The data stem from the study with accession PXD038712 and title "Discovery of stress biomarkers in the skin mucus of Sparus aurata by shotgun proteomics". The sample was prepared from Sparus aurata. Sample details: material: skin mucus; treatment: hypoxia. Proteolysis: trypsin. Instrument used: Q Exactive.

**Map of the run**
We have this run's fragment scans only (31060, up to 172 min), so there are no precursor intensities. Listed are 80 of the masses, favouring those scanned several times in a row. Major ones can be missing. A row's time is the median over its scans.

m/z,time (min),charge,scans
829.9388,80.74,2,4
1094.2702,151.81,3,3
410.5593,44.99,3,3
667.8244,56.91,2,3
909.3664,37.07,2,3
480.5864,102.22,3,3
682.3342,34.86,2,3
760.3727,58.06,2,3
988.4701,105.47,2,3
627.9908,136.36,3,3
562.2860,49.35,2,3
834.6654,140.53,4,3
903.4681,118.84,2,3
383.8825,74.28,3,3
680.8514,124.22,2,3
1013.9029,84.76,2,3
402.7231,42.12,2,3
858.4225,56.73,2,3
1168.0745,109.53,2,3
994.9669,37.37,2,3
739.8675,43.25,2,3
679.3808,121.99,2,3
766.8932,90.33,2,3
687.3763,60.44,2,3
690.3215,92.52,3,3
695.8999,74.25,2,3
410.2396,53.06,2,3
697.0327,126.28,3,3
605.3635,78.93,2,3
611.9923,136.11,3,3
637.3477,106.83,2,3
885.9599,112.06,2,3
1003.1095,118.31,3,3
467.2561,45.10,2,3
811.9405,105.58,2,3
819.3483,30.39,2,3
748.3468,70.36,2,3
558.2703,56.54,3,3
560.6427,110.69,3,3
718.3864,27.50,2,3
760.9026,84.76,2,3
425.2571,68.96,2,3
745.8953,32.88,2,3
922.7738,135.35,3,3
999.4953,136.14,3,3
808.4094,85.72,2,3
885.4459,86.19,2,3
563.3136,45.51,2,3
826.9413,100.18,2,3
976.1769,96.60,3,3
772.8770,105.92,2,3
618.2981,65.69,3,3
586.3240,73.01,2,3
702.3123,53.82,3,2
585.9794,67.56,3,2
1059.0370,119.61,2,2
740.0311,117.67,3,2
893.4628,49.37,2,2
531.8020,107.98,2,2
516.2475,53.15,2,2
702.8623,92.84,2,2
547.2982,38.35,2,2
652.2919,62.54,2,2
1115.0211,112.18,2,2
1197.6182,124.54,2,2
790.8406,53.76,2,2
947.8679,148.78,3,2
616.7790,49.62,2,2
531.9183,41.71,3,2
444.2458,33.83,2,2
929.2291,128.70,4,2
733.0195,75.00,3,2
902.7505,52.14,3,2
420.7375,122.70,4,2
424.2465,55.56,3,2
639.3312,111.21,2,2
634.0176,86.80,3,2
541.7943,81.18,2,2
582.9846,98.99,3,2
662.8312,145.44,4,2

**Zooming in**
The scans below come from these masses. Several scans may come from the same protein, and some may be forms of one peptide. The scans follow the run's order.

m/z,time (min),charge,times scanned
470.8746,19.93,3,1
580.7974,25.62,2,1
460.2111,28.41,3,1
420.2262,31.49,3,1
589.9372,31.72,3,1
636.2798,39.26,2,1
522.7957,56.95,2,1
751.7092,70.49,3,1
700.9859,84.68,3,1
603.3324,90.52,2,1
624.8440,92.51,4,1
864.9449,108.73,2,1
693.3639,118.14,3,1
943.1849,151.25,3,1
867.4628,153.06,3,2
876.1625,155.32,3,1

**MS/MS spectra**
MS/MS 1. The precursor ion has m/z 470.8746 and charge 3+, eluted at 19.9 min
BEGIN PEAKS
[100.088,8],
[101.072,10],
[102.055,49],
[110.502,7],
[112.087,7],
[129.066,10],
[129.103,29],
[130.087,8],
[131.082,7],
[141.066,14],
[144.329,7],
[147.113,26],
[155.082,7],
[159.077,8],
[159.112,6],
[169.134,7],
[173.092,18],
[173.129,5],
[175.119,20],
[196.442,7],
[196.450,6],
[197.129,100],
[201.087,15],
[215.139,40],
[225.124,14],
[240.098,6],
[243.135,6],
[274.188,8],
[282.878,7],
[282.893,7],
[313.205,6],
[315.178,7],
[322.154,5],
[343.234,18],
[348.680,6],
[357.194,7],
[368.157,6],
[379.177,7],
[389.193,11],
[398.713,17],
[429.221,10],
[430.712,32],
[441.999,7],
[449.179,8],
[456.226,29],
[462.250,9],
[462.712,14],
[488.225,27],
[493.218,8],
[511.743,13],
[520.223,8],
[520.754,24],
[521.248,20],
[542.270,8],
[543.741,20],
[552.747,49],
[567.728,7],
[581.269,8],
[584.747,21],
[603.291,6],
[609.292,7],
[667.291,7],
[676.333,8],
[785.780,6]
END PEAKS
Peaks accounted for:
175.119	y1 +R
322.154	y2 +M(+15.99)
379.177	y3 +G
493.218	y4 +N
389.193	y6^2+ +RQ
462.712	y7^2+ +M(+15.99)
520.223	y8^2+ +D
584.747	y9^2+ +E
243.135	b2 +EL
315.178	y3-64
429.221	y4-64
357.194	y6-64^2+
430.712	y7-64^2+
488.225	y8-64^2+
552.747	y9-64^2+
225.124	b2-18
102.055	a1
215.139	a2
101.072	imm. Q
112.087	imm. R-17
Peptide: ELEDM(+15.99)RQNGM(+15.99)R (0.99)
Source protein: E2 ubiquitin-conjugating enzyme (ube2l3a, A0A671TQB6)

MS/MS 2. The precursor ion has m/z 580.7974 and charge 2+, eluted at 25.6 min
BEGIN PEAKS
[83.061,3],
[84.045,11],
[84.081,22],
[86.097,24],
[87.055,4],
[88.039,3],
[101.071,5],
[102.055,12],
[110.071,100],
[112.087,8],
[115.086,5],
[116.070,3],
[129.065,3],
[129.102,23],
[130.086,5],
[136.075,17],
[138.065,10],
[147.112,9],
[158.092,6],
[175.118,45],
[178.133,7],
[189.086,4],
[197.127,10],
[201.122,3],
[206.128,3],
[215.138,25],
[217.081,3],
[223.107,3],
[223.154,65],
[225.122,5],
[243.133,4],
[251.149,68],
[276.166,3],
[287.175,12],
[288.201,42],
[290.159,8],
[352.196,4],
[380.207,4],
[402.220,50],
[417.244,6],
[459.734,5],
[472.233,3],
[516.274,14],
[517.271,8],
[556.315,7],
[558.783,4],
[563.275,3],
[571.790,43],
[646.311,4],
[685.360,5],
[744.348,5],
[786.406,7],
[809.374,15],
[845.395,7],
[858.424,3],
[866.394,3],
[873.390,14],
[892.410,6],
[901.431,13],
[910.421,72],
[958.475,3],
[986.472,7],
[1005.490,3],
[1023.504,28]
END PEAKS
Peaks accounted for:
175.118	y1 +R
288.201	y2 +L
417.244	y3 +E
287.175	y4^2+ +R
402.220	y6^2+ +TE
459.734	y7^2+ +D
516.274	y8^2+ +L
243.133	b2 +EL
744.348	b6
873.390	b7 +E
986.472	b8 +L
158.092	y1-17
556.315	y4-17
685.360	y5-17
786.406	y6-17
901.431	y7-17
225.122	b2-18
102.055	a1
215.138	a2
845.395	a7
958.475	a8
571.790	prec-18^2+
84.045	imm. E-18
86.097	imm. L/I
88.039	imm. D
112.087	imm. R-17
Peptide: ELDTERELR (0.99)
Source protein: Tropomyosin 4b (tpm4b, A0A671YX44)

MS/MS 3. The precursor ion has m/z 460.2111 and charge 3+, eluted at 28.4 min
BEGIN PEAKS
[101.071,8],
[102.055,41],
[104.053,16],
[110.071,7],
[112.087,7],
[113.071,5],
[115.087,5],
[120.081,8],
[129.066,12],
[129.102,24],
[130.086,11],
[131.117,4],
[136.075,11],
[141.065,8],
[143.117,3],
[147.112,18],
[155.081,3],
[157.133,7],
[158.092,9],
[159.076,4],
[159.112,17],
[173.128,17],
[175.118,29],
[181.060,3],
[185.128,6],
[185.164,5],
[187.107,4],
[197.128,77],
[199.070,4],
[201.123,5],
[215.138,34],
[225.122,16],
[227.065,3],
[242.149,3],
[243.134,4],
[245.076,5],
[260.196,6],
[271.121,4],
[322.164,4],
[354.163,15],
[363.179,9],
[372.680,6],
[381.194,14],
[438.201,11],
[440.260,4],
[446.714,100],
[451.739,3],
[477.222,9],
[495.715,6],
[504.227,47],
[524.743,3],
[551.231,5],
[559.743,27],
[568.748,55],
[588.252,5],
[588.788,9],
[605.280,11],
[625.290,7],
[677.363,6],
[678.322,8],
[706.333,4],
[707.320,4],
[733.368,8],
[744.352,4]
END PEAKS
Against scan 1, this peptide measures about 31.99 Da lighter. The peaks in common include that scan's b2 and y1. Moved by the same mass, divided by the ion's charge: that scan's y7^2+ to 446.714, y8^2+ to 504.227, y9^2+ to 568.748.
Peaks accounted for:
175.118	y1 +R
363.179	y3 +GM
477.222	y4 +N
605.280	y5 +Q
381.194	y6^2+ +R
446.714	y7^2+ +M
504.227	y8^2+ +D
568.748	y9^2+ +E
625.290	y10^2+ +L
243.134	b2 +EL
158.092	y1-17
588.252	y5-17
744.352	y6-17
372.680	y6-17^2+
438.201	y7-17^2+
495.715	y8-17^2+
559.743	y9-18^2+
225.122	b2-18
354.163	b3-18
102.055	a1
215.138	a2
227.065	ED-18 internal
245.076	ED internal
101.071	imm. Q
104.053	imm. M
112.087	imm. R-17
Peptide: ELEDMRQNGMR (0.99)
Source protein: E2 ubiquitin-conjugating enzyme (ube2l3a, A0A671TQB6)

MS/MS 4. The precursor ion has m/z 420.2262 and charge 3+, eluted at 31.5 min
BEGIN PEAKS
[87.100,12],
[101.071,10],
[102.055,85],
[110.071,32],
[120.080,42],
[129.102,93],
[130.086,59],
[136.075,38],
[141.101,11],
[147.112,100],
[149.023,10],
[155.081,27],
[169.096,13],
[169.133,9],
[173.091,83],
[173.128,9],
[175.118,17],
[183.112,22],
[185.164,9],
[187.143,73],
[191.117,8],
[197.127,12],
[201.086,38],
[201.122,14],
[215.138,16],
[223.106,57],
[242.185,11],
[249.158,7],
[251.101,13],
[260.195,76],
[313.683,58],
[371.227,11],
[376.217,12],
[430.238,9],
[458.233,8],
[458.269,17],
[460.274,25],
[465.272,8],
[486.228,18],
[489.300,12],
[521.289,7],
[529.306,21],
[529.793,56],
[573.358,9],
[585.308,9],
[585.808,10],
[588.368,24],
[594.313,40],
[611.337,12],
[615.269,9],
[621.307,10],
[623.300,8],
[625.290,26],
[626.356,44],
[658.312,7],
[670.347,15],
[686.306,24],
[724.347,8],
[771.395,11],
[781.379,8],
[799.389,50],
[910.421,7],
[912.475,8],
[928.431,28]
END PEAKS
Peaks accounted for:
147.112	y1 +K
260.195	y2 +L
460.274	y4 +AE
573.358	y5 +I
465.272	y8^2+ +RAE
529.793	y9^2+ +E
594.313	y10^2+ +E
201.086	b2 +AE
486.228	b4 +ER
686.306	b6 +AE
799.389	b7 +I
129.102	y1-18
130.086	y1-17
242.185	y2-18
371.227	y3-18
585.308	y10-18^2+
781.379	b7-18
173.091	a2
458.233	a4
658.312	a6
771.395	a7
102.055	imm. E
585.808	y10-18^2+ isotope
Peptide: AEERAEIAELK (0.99)
Source protein: Tropomyosin 4b (tpm4b, A0A671YX44)

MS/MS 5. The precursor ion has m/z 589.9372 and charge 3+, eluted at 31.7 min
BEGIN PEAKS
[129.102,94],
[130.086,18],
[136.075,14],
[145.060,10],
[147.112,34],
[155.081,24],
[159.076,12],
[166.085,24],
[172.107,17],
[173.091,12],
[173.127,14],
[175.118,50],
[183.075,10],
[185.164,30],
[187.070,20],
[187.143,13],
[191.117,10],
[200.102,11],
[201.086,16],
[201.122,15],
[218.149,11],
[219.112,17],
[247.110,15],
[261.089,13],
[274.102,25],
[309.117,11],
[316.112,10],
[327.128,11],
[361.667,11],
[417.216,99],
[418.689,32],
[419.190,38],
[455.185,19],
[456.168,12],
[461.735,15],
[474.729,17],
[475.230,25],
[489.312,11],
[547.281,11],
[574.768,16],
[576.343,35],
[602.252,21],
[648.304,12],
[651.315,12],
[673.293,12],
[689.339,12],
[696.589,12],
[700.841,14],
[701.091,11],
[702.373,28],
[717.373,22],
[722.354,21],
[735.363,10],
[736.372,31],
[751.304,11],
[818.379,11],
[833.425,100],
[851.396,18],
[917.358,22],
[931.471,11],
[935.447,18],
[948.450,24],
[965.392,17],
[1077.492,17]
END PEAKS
Peaks accounted for:
175.118	y1 +R
489.312	y4 +SVK
576.343	y5 +S
736.372	y6 +C(+57.02)
833.425	y7 +P
417.216	y7^2+
948.450	y8 +D
474.729	y8^2+
1077.492	y9 +E
574.768	y10^2+ +A
648.304	y11^2+ +F
200.102	b2 +QA
183.075	b2-17
327.128	b4-17
455.185	b5-18
456.168	b5-17
602.252	b6-18
673.293	b7-18
917.358	b9-18
172.107	a2
274.102	SGE internal
316.112	AED internal
Peptide: QASGEFAEDPC(+57.02)SSVKR (0.99)
Source protein: Catenin alpha-1 (ctnna1, A0A671TZE5)

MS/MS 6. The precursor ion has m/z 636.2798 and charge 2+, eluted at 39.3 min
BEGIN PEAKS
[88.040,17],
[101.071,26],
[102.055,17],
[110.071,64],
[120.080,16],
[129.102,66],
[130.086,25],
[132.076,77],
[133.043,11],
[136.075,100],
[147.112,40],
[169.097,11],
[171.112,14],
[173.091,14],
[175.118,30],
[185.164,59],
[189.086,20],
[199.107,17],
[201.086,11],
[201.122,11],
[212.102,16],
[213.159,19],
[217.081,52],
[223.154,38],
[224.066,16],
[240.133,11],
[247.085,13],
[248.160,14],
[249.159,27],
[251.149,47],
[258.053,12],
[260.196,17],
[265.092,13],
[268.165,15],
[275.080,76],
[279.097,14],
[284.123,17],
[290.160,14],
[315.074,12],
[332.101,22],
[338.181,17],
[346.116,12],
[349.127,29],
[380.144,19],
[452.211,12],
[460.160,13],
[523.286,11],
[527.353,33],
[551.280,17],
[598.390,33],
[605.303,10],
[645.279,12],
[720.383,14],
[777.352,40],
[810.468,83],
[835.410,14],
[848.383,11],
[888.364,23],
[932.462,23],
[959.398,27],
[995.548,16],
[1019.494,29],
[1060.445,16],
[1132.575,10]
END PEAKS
Peaks accounted for:
175.118	y1 +R
338.181	y2 +Y
645.279	y4 +C(+57.02)F
888.364	y6 +NE
959.398	y7 +A
1060.445	y8 +T
212.102	b2 +NP
102.055	imm. E
120.080	imm. F
133.043	imm. C(cam)
136.075	imm. Y
Peptide: NPTANEC(+57.02)FYR (0.99)
Source protein: ST14 transmembrane serine protease matriptase (st14, A0A671TUD1)

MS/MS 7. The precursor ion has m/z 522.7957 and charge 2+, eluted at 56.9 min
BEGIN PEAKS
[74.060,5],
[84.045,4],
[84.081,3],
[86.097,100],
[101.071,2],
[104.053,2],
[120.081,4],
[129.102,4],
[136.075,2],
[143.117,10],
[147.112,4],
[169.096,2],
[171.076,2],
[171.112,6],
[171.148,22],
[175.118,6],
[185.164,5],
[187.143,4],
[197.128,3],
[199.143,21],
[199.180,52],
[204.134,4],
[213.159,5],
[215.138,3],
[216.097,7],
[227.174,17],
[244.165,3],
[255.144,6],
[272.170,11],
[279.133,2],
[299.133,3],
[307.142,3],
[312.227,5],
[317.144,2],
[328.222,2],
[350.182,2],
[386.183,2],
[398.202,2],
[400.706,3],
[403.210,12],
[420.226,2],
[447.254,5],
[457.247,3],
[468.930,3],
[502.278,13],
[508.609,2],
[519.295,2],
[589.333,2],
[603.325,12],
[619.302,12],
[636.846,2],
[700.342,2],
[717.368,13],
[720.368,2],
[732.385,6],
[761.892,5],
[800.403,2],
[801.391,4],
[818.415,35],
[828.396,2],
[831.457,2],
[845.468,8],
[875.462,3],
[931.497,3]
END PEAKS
Peaks accounted for:
175.118	y1 +R
272.170	y2 +P
403.210	y3 +M
502.278	y4 +V
603.325	y5 +T
717.368	y6 +N
818.415	y7 +T
931.497	y8 +L
227.174	b2 +LL
328.222	b3 +T
255.144	y2-17
386.183	y3-17
700.342	y6-17
350.182	y6-18^2+
800.403	y7-18
801.391	y7-17
400.706	y7-18^2+
457.247	y8-18^2+
199.180	a2
187.143	LT-28 internal
197.128	LT-18 internal
215.138	LT internal
216.097	TN internal
299.133	TNT-18 internal
317.144	TNT internal
74.060	imm. T
86.097	imm. L/I
104.053	imm. M
Peptide: LLTNTVMPR (0.99)
Source protein: Catenin alpha-1 (ctnna1, A0A671TZE5)
Likely also present: VVLIGDSGVGK [z=2] - y1 147.112, b2 199.143, y2 204.134, b3 312.227, y5 447.254, y7 619.302, y8 732.385, y9 845.468

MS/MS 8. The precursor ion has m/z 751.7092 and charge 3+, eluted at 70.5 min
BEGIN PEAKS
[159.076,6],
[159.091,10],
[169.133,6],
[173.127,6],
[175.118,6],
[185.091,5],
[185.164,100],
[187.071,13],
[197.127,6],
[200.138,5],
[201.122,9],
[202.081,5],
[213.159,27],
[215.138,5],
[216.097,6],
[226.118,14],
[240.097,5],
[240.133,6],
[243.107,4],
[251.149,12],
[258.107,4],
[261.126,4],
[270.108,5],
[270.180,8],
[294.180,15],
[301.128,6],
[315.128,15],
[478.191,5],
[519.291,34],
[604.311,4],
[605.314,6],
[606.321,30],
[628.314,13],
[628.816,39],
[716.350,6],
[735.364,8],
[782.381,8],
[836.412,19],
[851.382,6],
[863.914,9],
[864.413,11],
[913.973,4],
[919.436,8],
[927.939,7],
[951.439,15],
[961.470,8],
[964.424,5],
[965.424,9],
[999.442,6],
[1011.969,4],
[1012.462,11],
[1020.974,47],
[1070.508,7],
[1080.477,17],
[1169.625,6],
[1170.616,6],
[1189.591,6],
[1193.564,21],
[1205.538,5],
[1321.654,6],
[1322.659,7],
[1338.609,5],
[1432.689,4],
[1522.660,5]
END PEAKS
Peaks accounted for:
294.180	y2 +FK
519.291	y4 +PQ
606.321	y5 +S
735.364	y6 +E
836.412	y7 +T
951.439	y8 +D
1080.477	y9 +E
1193.564	y10 +L
1321.654	y11 +K
782.381	y13^2+ +NQ
863.914	y14^2+ +Y
927.939	y15^2+ +Q
1020.974	y17^2+ +GE
1070.508	y18^2+ +V
213.159	b2 +LV
270.180	b3 +G
1432.689	y12-17
716.350	y12-18^2+
919.436	y15-17^2+
1011.969	y17-18^2+
1012.462	y17-17^2+
185.164	a2
159.076	GE-28 internal
185.091	SP internal
187.071	GE internal
226.118	PQ internal
240.097	EQ-18 internal
243.107	NQ internal
258.107	EQ internal
315.128	GEQ internal
478.191	GEQY internal
864.413	y14^2+ isotope
1322.659	y11 isotope
Peptide: LVGEQYNQKLEDTESPQFK (0.99)
Source protein: ST14 transmembrane serine protease matriptase (st14, A0A671TUD1)

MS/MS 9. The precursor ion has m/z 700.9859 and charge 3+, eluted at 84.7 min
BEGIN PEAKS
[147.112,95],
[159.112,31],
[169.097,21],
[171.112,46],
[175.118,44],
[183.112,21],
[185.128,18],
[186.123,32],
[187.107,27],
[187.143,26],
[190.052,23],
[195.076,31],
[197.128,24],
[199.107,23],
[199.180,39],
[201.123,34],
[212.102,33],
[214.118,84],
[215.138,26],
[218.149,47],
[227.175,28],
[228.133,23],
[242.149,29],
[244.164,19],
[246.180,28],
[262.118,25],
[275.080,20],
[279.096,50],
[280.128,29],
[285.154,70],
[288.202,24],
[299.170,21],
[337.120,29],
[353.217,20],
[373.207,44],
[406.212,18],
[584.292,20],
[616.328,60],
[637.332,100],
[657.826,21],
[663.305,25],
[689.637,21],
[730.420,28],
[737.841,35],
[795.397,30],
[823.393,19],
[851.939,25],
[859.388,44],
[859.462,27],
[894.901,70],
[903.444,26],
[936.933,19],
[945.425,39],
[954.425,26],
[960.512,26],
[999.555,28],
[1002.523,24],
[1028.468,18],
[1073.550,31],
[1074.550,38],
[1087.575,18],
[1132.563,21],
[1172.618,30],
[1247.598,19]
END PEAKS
Peaks accounted for:
147.112	y1 +K
218.149	y2 +A
406.212	y4 +GM
584.292	y10^2+
657.826	y11^2+ +F
737.841	y12^2+ +C(+57.02)
859.388	y14^2+ +NE
894.901	y15^2+ +A
945.425	y16^2+ +T
212.102	b2 +NP
201.123	y2-17
195.076	b2-17
285.154	a3
Peptide: NPTANEC(+57.02)FYRLEAEGMAK (0.99)
Source protein: ST14 transmembrane serine protease matriptase (st14, A0A671TUD1)

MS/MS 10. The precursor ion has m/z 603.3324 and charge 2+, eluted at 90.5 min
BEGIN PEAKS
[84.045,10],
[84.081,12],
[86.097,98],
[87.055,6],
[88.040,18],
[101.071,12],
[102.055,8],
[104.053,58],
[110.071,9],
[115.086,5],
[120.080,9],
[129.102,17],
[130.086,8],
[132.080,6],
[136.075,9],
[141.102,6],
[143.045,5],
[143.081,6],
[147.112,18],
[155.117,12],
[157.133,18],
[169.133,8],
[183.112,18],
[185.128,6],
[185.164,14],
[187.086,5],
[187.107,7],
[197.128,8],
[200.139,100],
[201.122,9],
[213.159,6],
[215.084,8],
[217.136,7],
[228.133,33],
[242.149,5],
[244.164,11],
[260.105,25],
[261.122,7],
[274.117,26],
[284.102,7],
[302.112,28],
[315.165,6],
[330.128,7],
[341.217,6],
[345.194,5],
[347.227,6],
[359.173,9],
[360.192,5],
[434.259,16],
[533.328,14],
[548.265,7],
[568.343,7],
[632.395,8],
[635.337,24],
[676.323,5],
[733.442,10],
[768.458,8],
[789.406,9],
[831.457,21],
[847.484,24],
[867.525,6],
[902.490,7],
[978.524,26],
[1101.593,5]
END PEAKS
Peaks accounted for:
147.112	y1 +K
347.227	y3 +TV
434.259	y4 +S
533.328	y5 +V
632.395	y6 +V
733.442	y7 +T
847.484	y8 +N
978.524	y9 +M
228.133	b2 +NL
359.173	b3 +M
129.102	y1-18
130.086	y1-17
87.055	a1
200.139	a2
183.112	TV-18 internal
187.107	VS internal
201.122	TV internal
315.165	NTV internal
84.081	imm. K-17
86.097	imm. L/I
104.053	imm. M
Peptide: NLMNTVVSTVK (0.99)
Source protein: Catenin alpha-1 (ctnna1, A0A671TZE5)

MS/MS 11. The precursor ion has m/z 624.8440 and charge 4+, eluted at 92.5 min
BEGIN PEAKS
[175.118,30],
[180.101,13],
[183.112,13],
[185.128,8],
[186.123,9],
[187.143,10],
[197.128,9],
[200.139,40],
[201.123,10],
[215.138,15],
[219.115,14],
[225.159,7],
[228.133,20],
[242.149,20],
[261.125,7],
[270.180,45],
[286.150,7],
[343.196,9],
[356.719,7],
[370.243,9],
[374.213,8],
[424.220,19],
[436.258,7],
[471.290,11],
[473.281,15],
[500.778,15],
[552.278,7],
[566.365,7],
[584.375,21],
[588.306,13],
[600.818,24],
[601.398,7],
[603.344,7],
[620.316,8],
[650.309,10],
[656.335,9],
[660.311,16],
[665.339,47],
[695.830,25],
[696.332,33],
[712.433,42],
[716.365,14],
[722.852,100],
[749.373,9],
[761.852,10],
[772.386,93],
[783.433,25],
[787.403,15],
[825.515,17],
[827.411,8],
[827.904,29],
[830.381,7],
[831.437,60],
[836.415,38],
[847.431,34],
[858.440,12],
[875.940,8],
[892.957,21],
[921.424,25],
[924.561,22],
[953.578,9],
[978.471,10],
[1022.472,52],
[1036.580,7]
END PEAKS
Peaks accounted for:
175.118	y1 +R
473.281	y4 +AVQ
436.258	y7^2+ +REL
500.778	y8^2+ +E
600.818	y10^2+ +AE
665.339	y11^2+ +E
722.852	y12^2+ +D
772.386	y13^2+ +V
836.415	y14^2+ +Q
892.957	y15^2+ +L
370.243	b3 +KIQ
471.290	b4 +T
584.375	b5 +L
712.433	b6 +Q
356.719	b6^2+
825.515	b7 +L
953.578	b8 +Q
286.150	y2-17
656.335	y11-18^2+
827.411	y14-18^2+
827.904	y14-17^2+
225.159	b2-17
566.365	b5-18
185.128	LA internal
187.143	TL-28 internal
197.128	TL-18 internal
200.139	QV-28 internal
215.138	TL internal
228.133	QV internal
242.149	IQ internal
343.196	IQT internal
Peptide: KIQTLQLQVDEAEERELAVQR (0.99)
Source protein: Tropomyosin 4b (tpm4b, A0A671YX44)

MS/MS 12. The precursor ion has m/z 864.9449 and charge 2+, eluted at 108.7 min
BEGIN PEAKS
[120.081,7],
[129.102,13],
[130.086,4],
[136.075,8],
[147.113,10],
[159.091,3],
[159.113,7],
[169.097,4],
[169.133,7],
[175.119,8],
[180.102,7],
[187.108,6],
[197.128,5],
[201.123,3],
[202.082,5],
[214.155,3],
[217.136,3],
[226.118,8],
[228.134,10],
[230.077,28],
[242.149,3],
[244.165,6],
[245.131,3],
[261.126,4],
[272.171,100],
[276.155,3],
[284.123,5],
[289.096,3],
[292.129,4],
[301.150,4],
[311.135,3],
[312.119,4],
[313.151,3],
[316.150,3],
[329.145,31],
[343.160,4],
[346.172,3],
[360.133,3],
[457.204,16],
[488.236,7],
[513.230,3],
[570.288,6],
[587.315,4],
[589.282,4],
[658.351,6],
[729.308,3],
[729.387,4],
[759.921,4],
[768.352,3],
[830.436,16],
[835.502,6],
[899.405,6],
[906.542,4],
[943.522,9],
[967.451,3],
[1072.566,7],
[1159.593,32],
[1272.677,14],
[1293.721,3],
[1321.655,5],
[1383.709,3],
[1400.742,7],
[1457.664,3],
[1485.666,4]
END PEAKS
Peaks accounted for:
175.119	y1 +R
272.171	y2 +P
587.315	y5 +VTD
658.351	y6 +A
729.387	y7 +A
830.436	y8 +T
943.522	y9 +I
1072.566	y10 +E
1159.593	y11 +S
1272.677	y12 +I
1400.742	y13 +Q
230.077	b2 +ND
329.145	b3 +V
457.204	b4 +Q
570.288	b5 +I
1383.709	y13-17
311.135	b3-18
312.119	b3-17
768.352	b7-18
202.082	a2
301.150	a3
201.123	IS internal
214.155	QI-28 internal
228.134	VQ internal
242.149	QI internal
316.150	VTD internal
343.160	DVQ internal
Peptide: NDVQISEITAAVTDPR (0.99)
Source protein: ST14 transmembrane serine protease matriptase (st14, A0A671TUD1)

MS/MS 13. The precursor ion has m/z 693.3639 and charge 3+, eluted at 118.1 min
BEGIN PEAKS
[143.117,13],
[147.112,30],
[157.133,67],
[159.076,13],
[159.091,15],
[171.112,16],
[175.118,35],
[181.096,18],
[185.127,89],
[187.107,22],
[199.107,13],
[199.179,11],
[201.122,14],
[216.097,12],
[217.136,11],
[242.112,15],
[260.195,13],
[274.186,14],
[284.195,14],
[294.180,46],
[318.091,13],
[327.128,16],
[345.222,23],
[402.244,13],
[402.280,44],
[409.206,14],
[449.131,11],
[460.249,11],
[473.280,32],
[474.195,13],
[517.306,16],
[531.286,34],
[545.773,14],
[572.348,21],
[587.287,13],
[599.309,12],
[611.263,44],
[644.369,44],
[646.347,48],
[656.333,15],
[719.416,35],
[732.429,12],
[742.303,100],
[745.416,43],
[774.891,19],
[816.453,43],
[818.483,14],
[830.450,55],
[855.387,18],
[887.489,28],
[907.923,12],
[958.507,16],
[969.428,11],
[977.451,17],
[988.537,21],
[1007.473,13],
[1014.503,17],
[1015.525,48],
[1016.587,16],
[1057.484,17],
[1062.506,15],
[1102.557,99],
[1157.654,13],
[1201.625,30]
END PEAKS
Peaks accounted for:
147.112	y1 +K
402.280	y3 +VR
517.306	y4 +D
646.347	y5 +E
745.416	y6 +V
816.453	y7 +A
887.489	y8 +A
988.537	y9 +T
977.451	b8
545.773	b9^2+ +L
327.128	b3-18
474.195	b4-18
Peptide: ESQFLKDELTAAVEDVRK (0.99)
Source protein: Catenin alpha-1 (ctnna1, A0A671TZE5)
Likely also present: GTTSGLC(+57.02)GNFNNIMSDDFK [z=3] - b2 159.076, y2 294.180, y3 409.206, y5 611.263, y6 742.303, y7 855.387, y8 969.428

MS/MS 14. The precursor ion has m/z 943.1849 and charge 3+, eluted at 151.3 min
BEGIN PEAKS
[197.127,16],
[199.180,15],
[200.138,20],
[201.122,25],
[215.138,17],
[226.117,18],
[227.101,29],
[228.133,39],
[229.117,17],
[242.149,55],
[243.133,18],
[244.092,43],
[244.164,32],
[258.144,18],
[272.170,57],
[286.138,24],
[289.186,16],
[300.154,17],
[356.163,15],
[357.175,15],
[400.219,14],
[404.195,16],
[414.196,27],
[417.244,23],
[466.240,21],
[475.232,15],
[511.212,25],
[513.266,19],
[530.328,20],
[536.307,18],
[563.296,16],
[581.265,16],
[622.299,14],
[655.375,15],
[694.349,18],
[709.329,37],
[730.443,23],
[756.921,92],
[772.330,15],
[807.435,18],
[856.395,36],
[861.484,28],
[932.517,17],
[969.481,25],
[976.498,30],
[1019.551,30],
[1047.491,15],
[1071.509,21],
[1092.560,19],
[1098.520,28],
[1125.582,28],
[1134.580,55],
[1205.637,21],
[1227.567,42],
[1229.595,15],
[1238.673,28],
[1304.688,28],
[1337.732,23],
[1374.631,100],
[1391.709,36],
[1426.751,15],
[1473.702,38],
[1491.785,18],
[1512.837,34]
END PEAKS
Peaks accounted for:
289.186	y3 +AAK
417.244	y4 +Q
530.328	y5 +I
730.443	y7 +SL
861.484	y8 +M
932.517	y9 +A
1019.551	y10 +S
1134.580	y11 +D
1304.688	y13 +GL
1391.709	y14 +S
655.375	b6
1125.582	b11
563.296	b11^2+
1238.673	b12 +L
1337.732	b13 +V
200.138	y2-18
201.122	y2-17
400.219	y4-17
228.133	LGG internal
244.092	GGE internal
258.144	SGL internal
286.138	GLD internal
300.154	AEV internal
357.175	EVQ internal
Peptide: VKAEVQNLGGELVVSGLDSAMSLIQAAK (0.90)
Source protein: Catenin alpha-1 (ctnna1, A0A671TZE5)

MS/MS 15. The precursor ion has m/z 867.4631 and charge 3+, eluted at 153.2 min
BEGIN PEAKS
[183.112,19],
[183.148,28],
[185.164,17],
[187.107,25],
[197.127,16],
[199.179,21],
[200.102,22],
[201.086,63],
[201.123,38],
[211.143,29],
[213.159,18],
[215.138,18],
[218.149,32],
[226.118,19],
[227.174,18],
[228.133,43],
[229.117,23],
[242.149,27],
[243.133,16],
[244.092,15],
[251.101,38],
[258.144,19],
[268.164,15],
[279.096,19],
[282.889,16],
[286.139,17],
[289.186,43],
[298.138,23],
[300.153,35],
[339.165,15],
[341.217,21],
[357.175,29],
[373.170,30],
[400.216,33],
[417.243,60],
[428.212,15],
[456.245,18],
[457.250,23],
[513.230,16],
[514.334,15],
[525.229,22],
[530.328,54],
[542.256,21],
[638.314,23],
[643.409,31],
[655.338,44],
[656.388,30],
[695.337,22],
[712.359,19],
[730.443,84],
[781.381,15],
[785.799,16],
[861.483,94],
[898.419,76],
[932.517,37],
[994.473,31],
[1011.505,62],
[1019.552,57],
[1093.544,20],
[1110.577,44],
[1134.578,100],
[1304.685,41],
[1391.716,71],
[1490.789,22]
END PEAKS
Compared with scan 14, this peptide measures about 227.17 Da lighter. Recurring here: that scan's y5, y7, y8, y9, y10, y11, y13 and y14. Shifted by that mass: that scan's b6 to 428.212 (b4 here), b11 to 898.419 (b9 here), b12 to 1011.505 (b10 here), b13 to 1110.577 (b11 here).
Peaks accounted for:
218.149	y2 +AK
289.186	y3 +A
417.243	y4 +Q
530.328	y5 +I
643.409	y6 +L
730.443	y7 +S
861.483	y8 +M
932.517	y9 +A
1019.552	y10 +S
1134.578	y11 +D
1304.685	y13 +GL
1391.716	y14 +S
1490.789	y15 +V
201.086	b2 +AE
300.153	b3 +V
428.212	b4 +Q
542.256	b5 +N
655.338	b6 +L
712.359	b7 +G
898.419	b9 +GE
1011.505	b10 +L
1110.577	b11 +V
201.123	y2-17
400.216	y4-17
525.229	b5-17
638.314	b6-17
695.337	b7-17
994.473	b10-17
1093.544	b11-17
185.164	LV-28 internal
187.107	VS internal
199.179	LI-28 internal
200.102	QA internal
213.159	LV internal
215.138	EL-28 internal
227.174	LI internal
228.133	VQ internal
229.117	EV internal
242.149	IQ internal
243.133	EL internal
244.092	GGE internal
258.144	SGL internal
286.139	GLD internal
339.165	EVQ-18 internal
357.175	EVQ internal
373.170	SGLD internal
Peptide: AEVQNLGGELVVSGLDSAMSLIQAAK (0.90)
Source protein: Catenin alpha-1 (ctnna1, A0A671TZE5)

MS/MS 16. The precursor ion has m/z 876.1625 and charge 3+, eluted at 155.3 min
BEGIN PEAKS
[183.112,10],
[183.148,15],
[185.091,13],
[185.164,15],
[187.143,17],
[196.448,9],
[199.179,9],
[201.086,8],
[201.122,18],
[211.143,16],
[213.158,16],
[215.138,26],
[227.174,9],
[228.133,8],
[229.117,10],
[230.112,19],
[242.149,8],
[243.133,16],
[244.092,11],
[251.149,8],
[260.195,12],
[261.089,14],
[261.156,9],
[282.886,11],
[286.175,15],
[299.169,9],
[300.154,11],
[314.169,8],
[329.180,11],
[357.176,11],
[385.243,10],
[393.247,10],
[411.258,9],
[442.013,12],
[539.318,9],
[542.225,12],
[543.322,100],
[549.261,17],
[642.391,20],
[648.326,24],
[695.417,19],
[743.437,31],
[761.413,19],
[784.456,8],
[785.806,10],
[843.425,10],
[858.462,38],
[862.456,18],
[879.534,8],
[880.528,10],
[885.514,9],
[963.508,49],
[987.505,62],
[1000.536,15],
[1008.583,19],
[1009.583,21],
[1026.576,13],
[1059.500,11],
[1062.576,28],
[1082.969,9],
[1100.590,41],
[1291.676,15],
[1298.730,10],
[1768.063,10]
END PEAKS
Peaks accounted for:
261.156	y2 +NK
549.261	y5 +NSS
648.326	y6 +V
761.413	y7 +L
862.456	y8 +T
963.508	y9 +T
1062.576	y10 +V
1291.676	y12 +TQ
215.138	b2 +TL
286.175	b3 +A
385.243	b4 +V
784.456	b7 +ER(+0.98)L
1026.576	b9 +LE
879.534	b8-18
187.143	a2
300.154	AVE internal
329.180	VTQ internal
411.258	PLVT internal
539.318	PLVTQ internal
Peptide: TLAVER(+0.98)LLEPLVTQVTTLVNSSNK (0.90)
Source protein: Catenin alpha-1 (ctnna1, A0A671TZE5)

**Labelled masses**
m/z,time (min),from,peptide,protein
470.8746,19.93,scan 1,ELEDM(+15.99)RQNGM(+15.99)R,ube2l3a
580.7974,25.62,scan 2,ELDTERELR,tpm4b
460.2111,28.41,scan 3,ELEDMRQNGMR,ube2l3a
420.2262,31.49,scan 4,AEERAEIAELK,tpm4b
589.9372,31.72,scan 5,QASGEFAEDPC(+57.02)SSVKR,ctnna1
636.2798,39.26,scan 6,NPTANEC(+57.02)FYR,st14
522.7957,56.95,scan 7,LLTNTVMPR,ctnna1
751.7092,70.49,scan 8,LVGEQYNQKLEDTESPQFK,st14
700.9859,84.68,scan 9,NPTANEC(+57.02)FYRLEAEGMAK,st14
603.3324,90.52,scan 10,NLMNTVVSTVK,ctnna1
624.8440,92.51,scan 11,KIQTLQLQVDEAEERELAVQR,tpm4b
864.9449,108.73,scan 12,NDVQISEITAAVTDPR,st14
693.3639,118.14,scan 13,ESQFLKDELTAAVEDVRK,ctnna1
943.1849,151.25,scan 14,VKAEVQNLGGELVVSGLDSAMSLIQAAK,ctnna1
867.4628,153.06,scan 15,AEVQNLGGELVVSGLDSAMSLIQAAK,ctnna1
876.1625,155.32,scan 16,TLAVER(+0.98)LLEPLVTQVTTLVNSSNK,ctnna1

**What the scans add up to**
- Scans 2, 4 and 11: 3 peptides of Tropomyosin 4b (tpm4b, A0A671YX44). These scans cover residues 13-42 and 143-153 of its 248 residues.
- Scans 5, 7, 10, 13, 14, 15 and 16: 7 peptides of Catenin alpha-1 (ctnna1, A0A671TZE5). These scans cover residues 90-113, 150-167, 174-189, 646-654 and 864-902 of its 975 residues.
- Scans 6, 8, 9 and 12: 4 peptides of ST14 transmembrane serine protease matriptase (st14, A0A671TUD1). These scans cover residues 85-103, 183-198 and 202-219 of its 841 residues.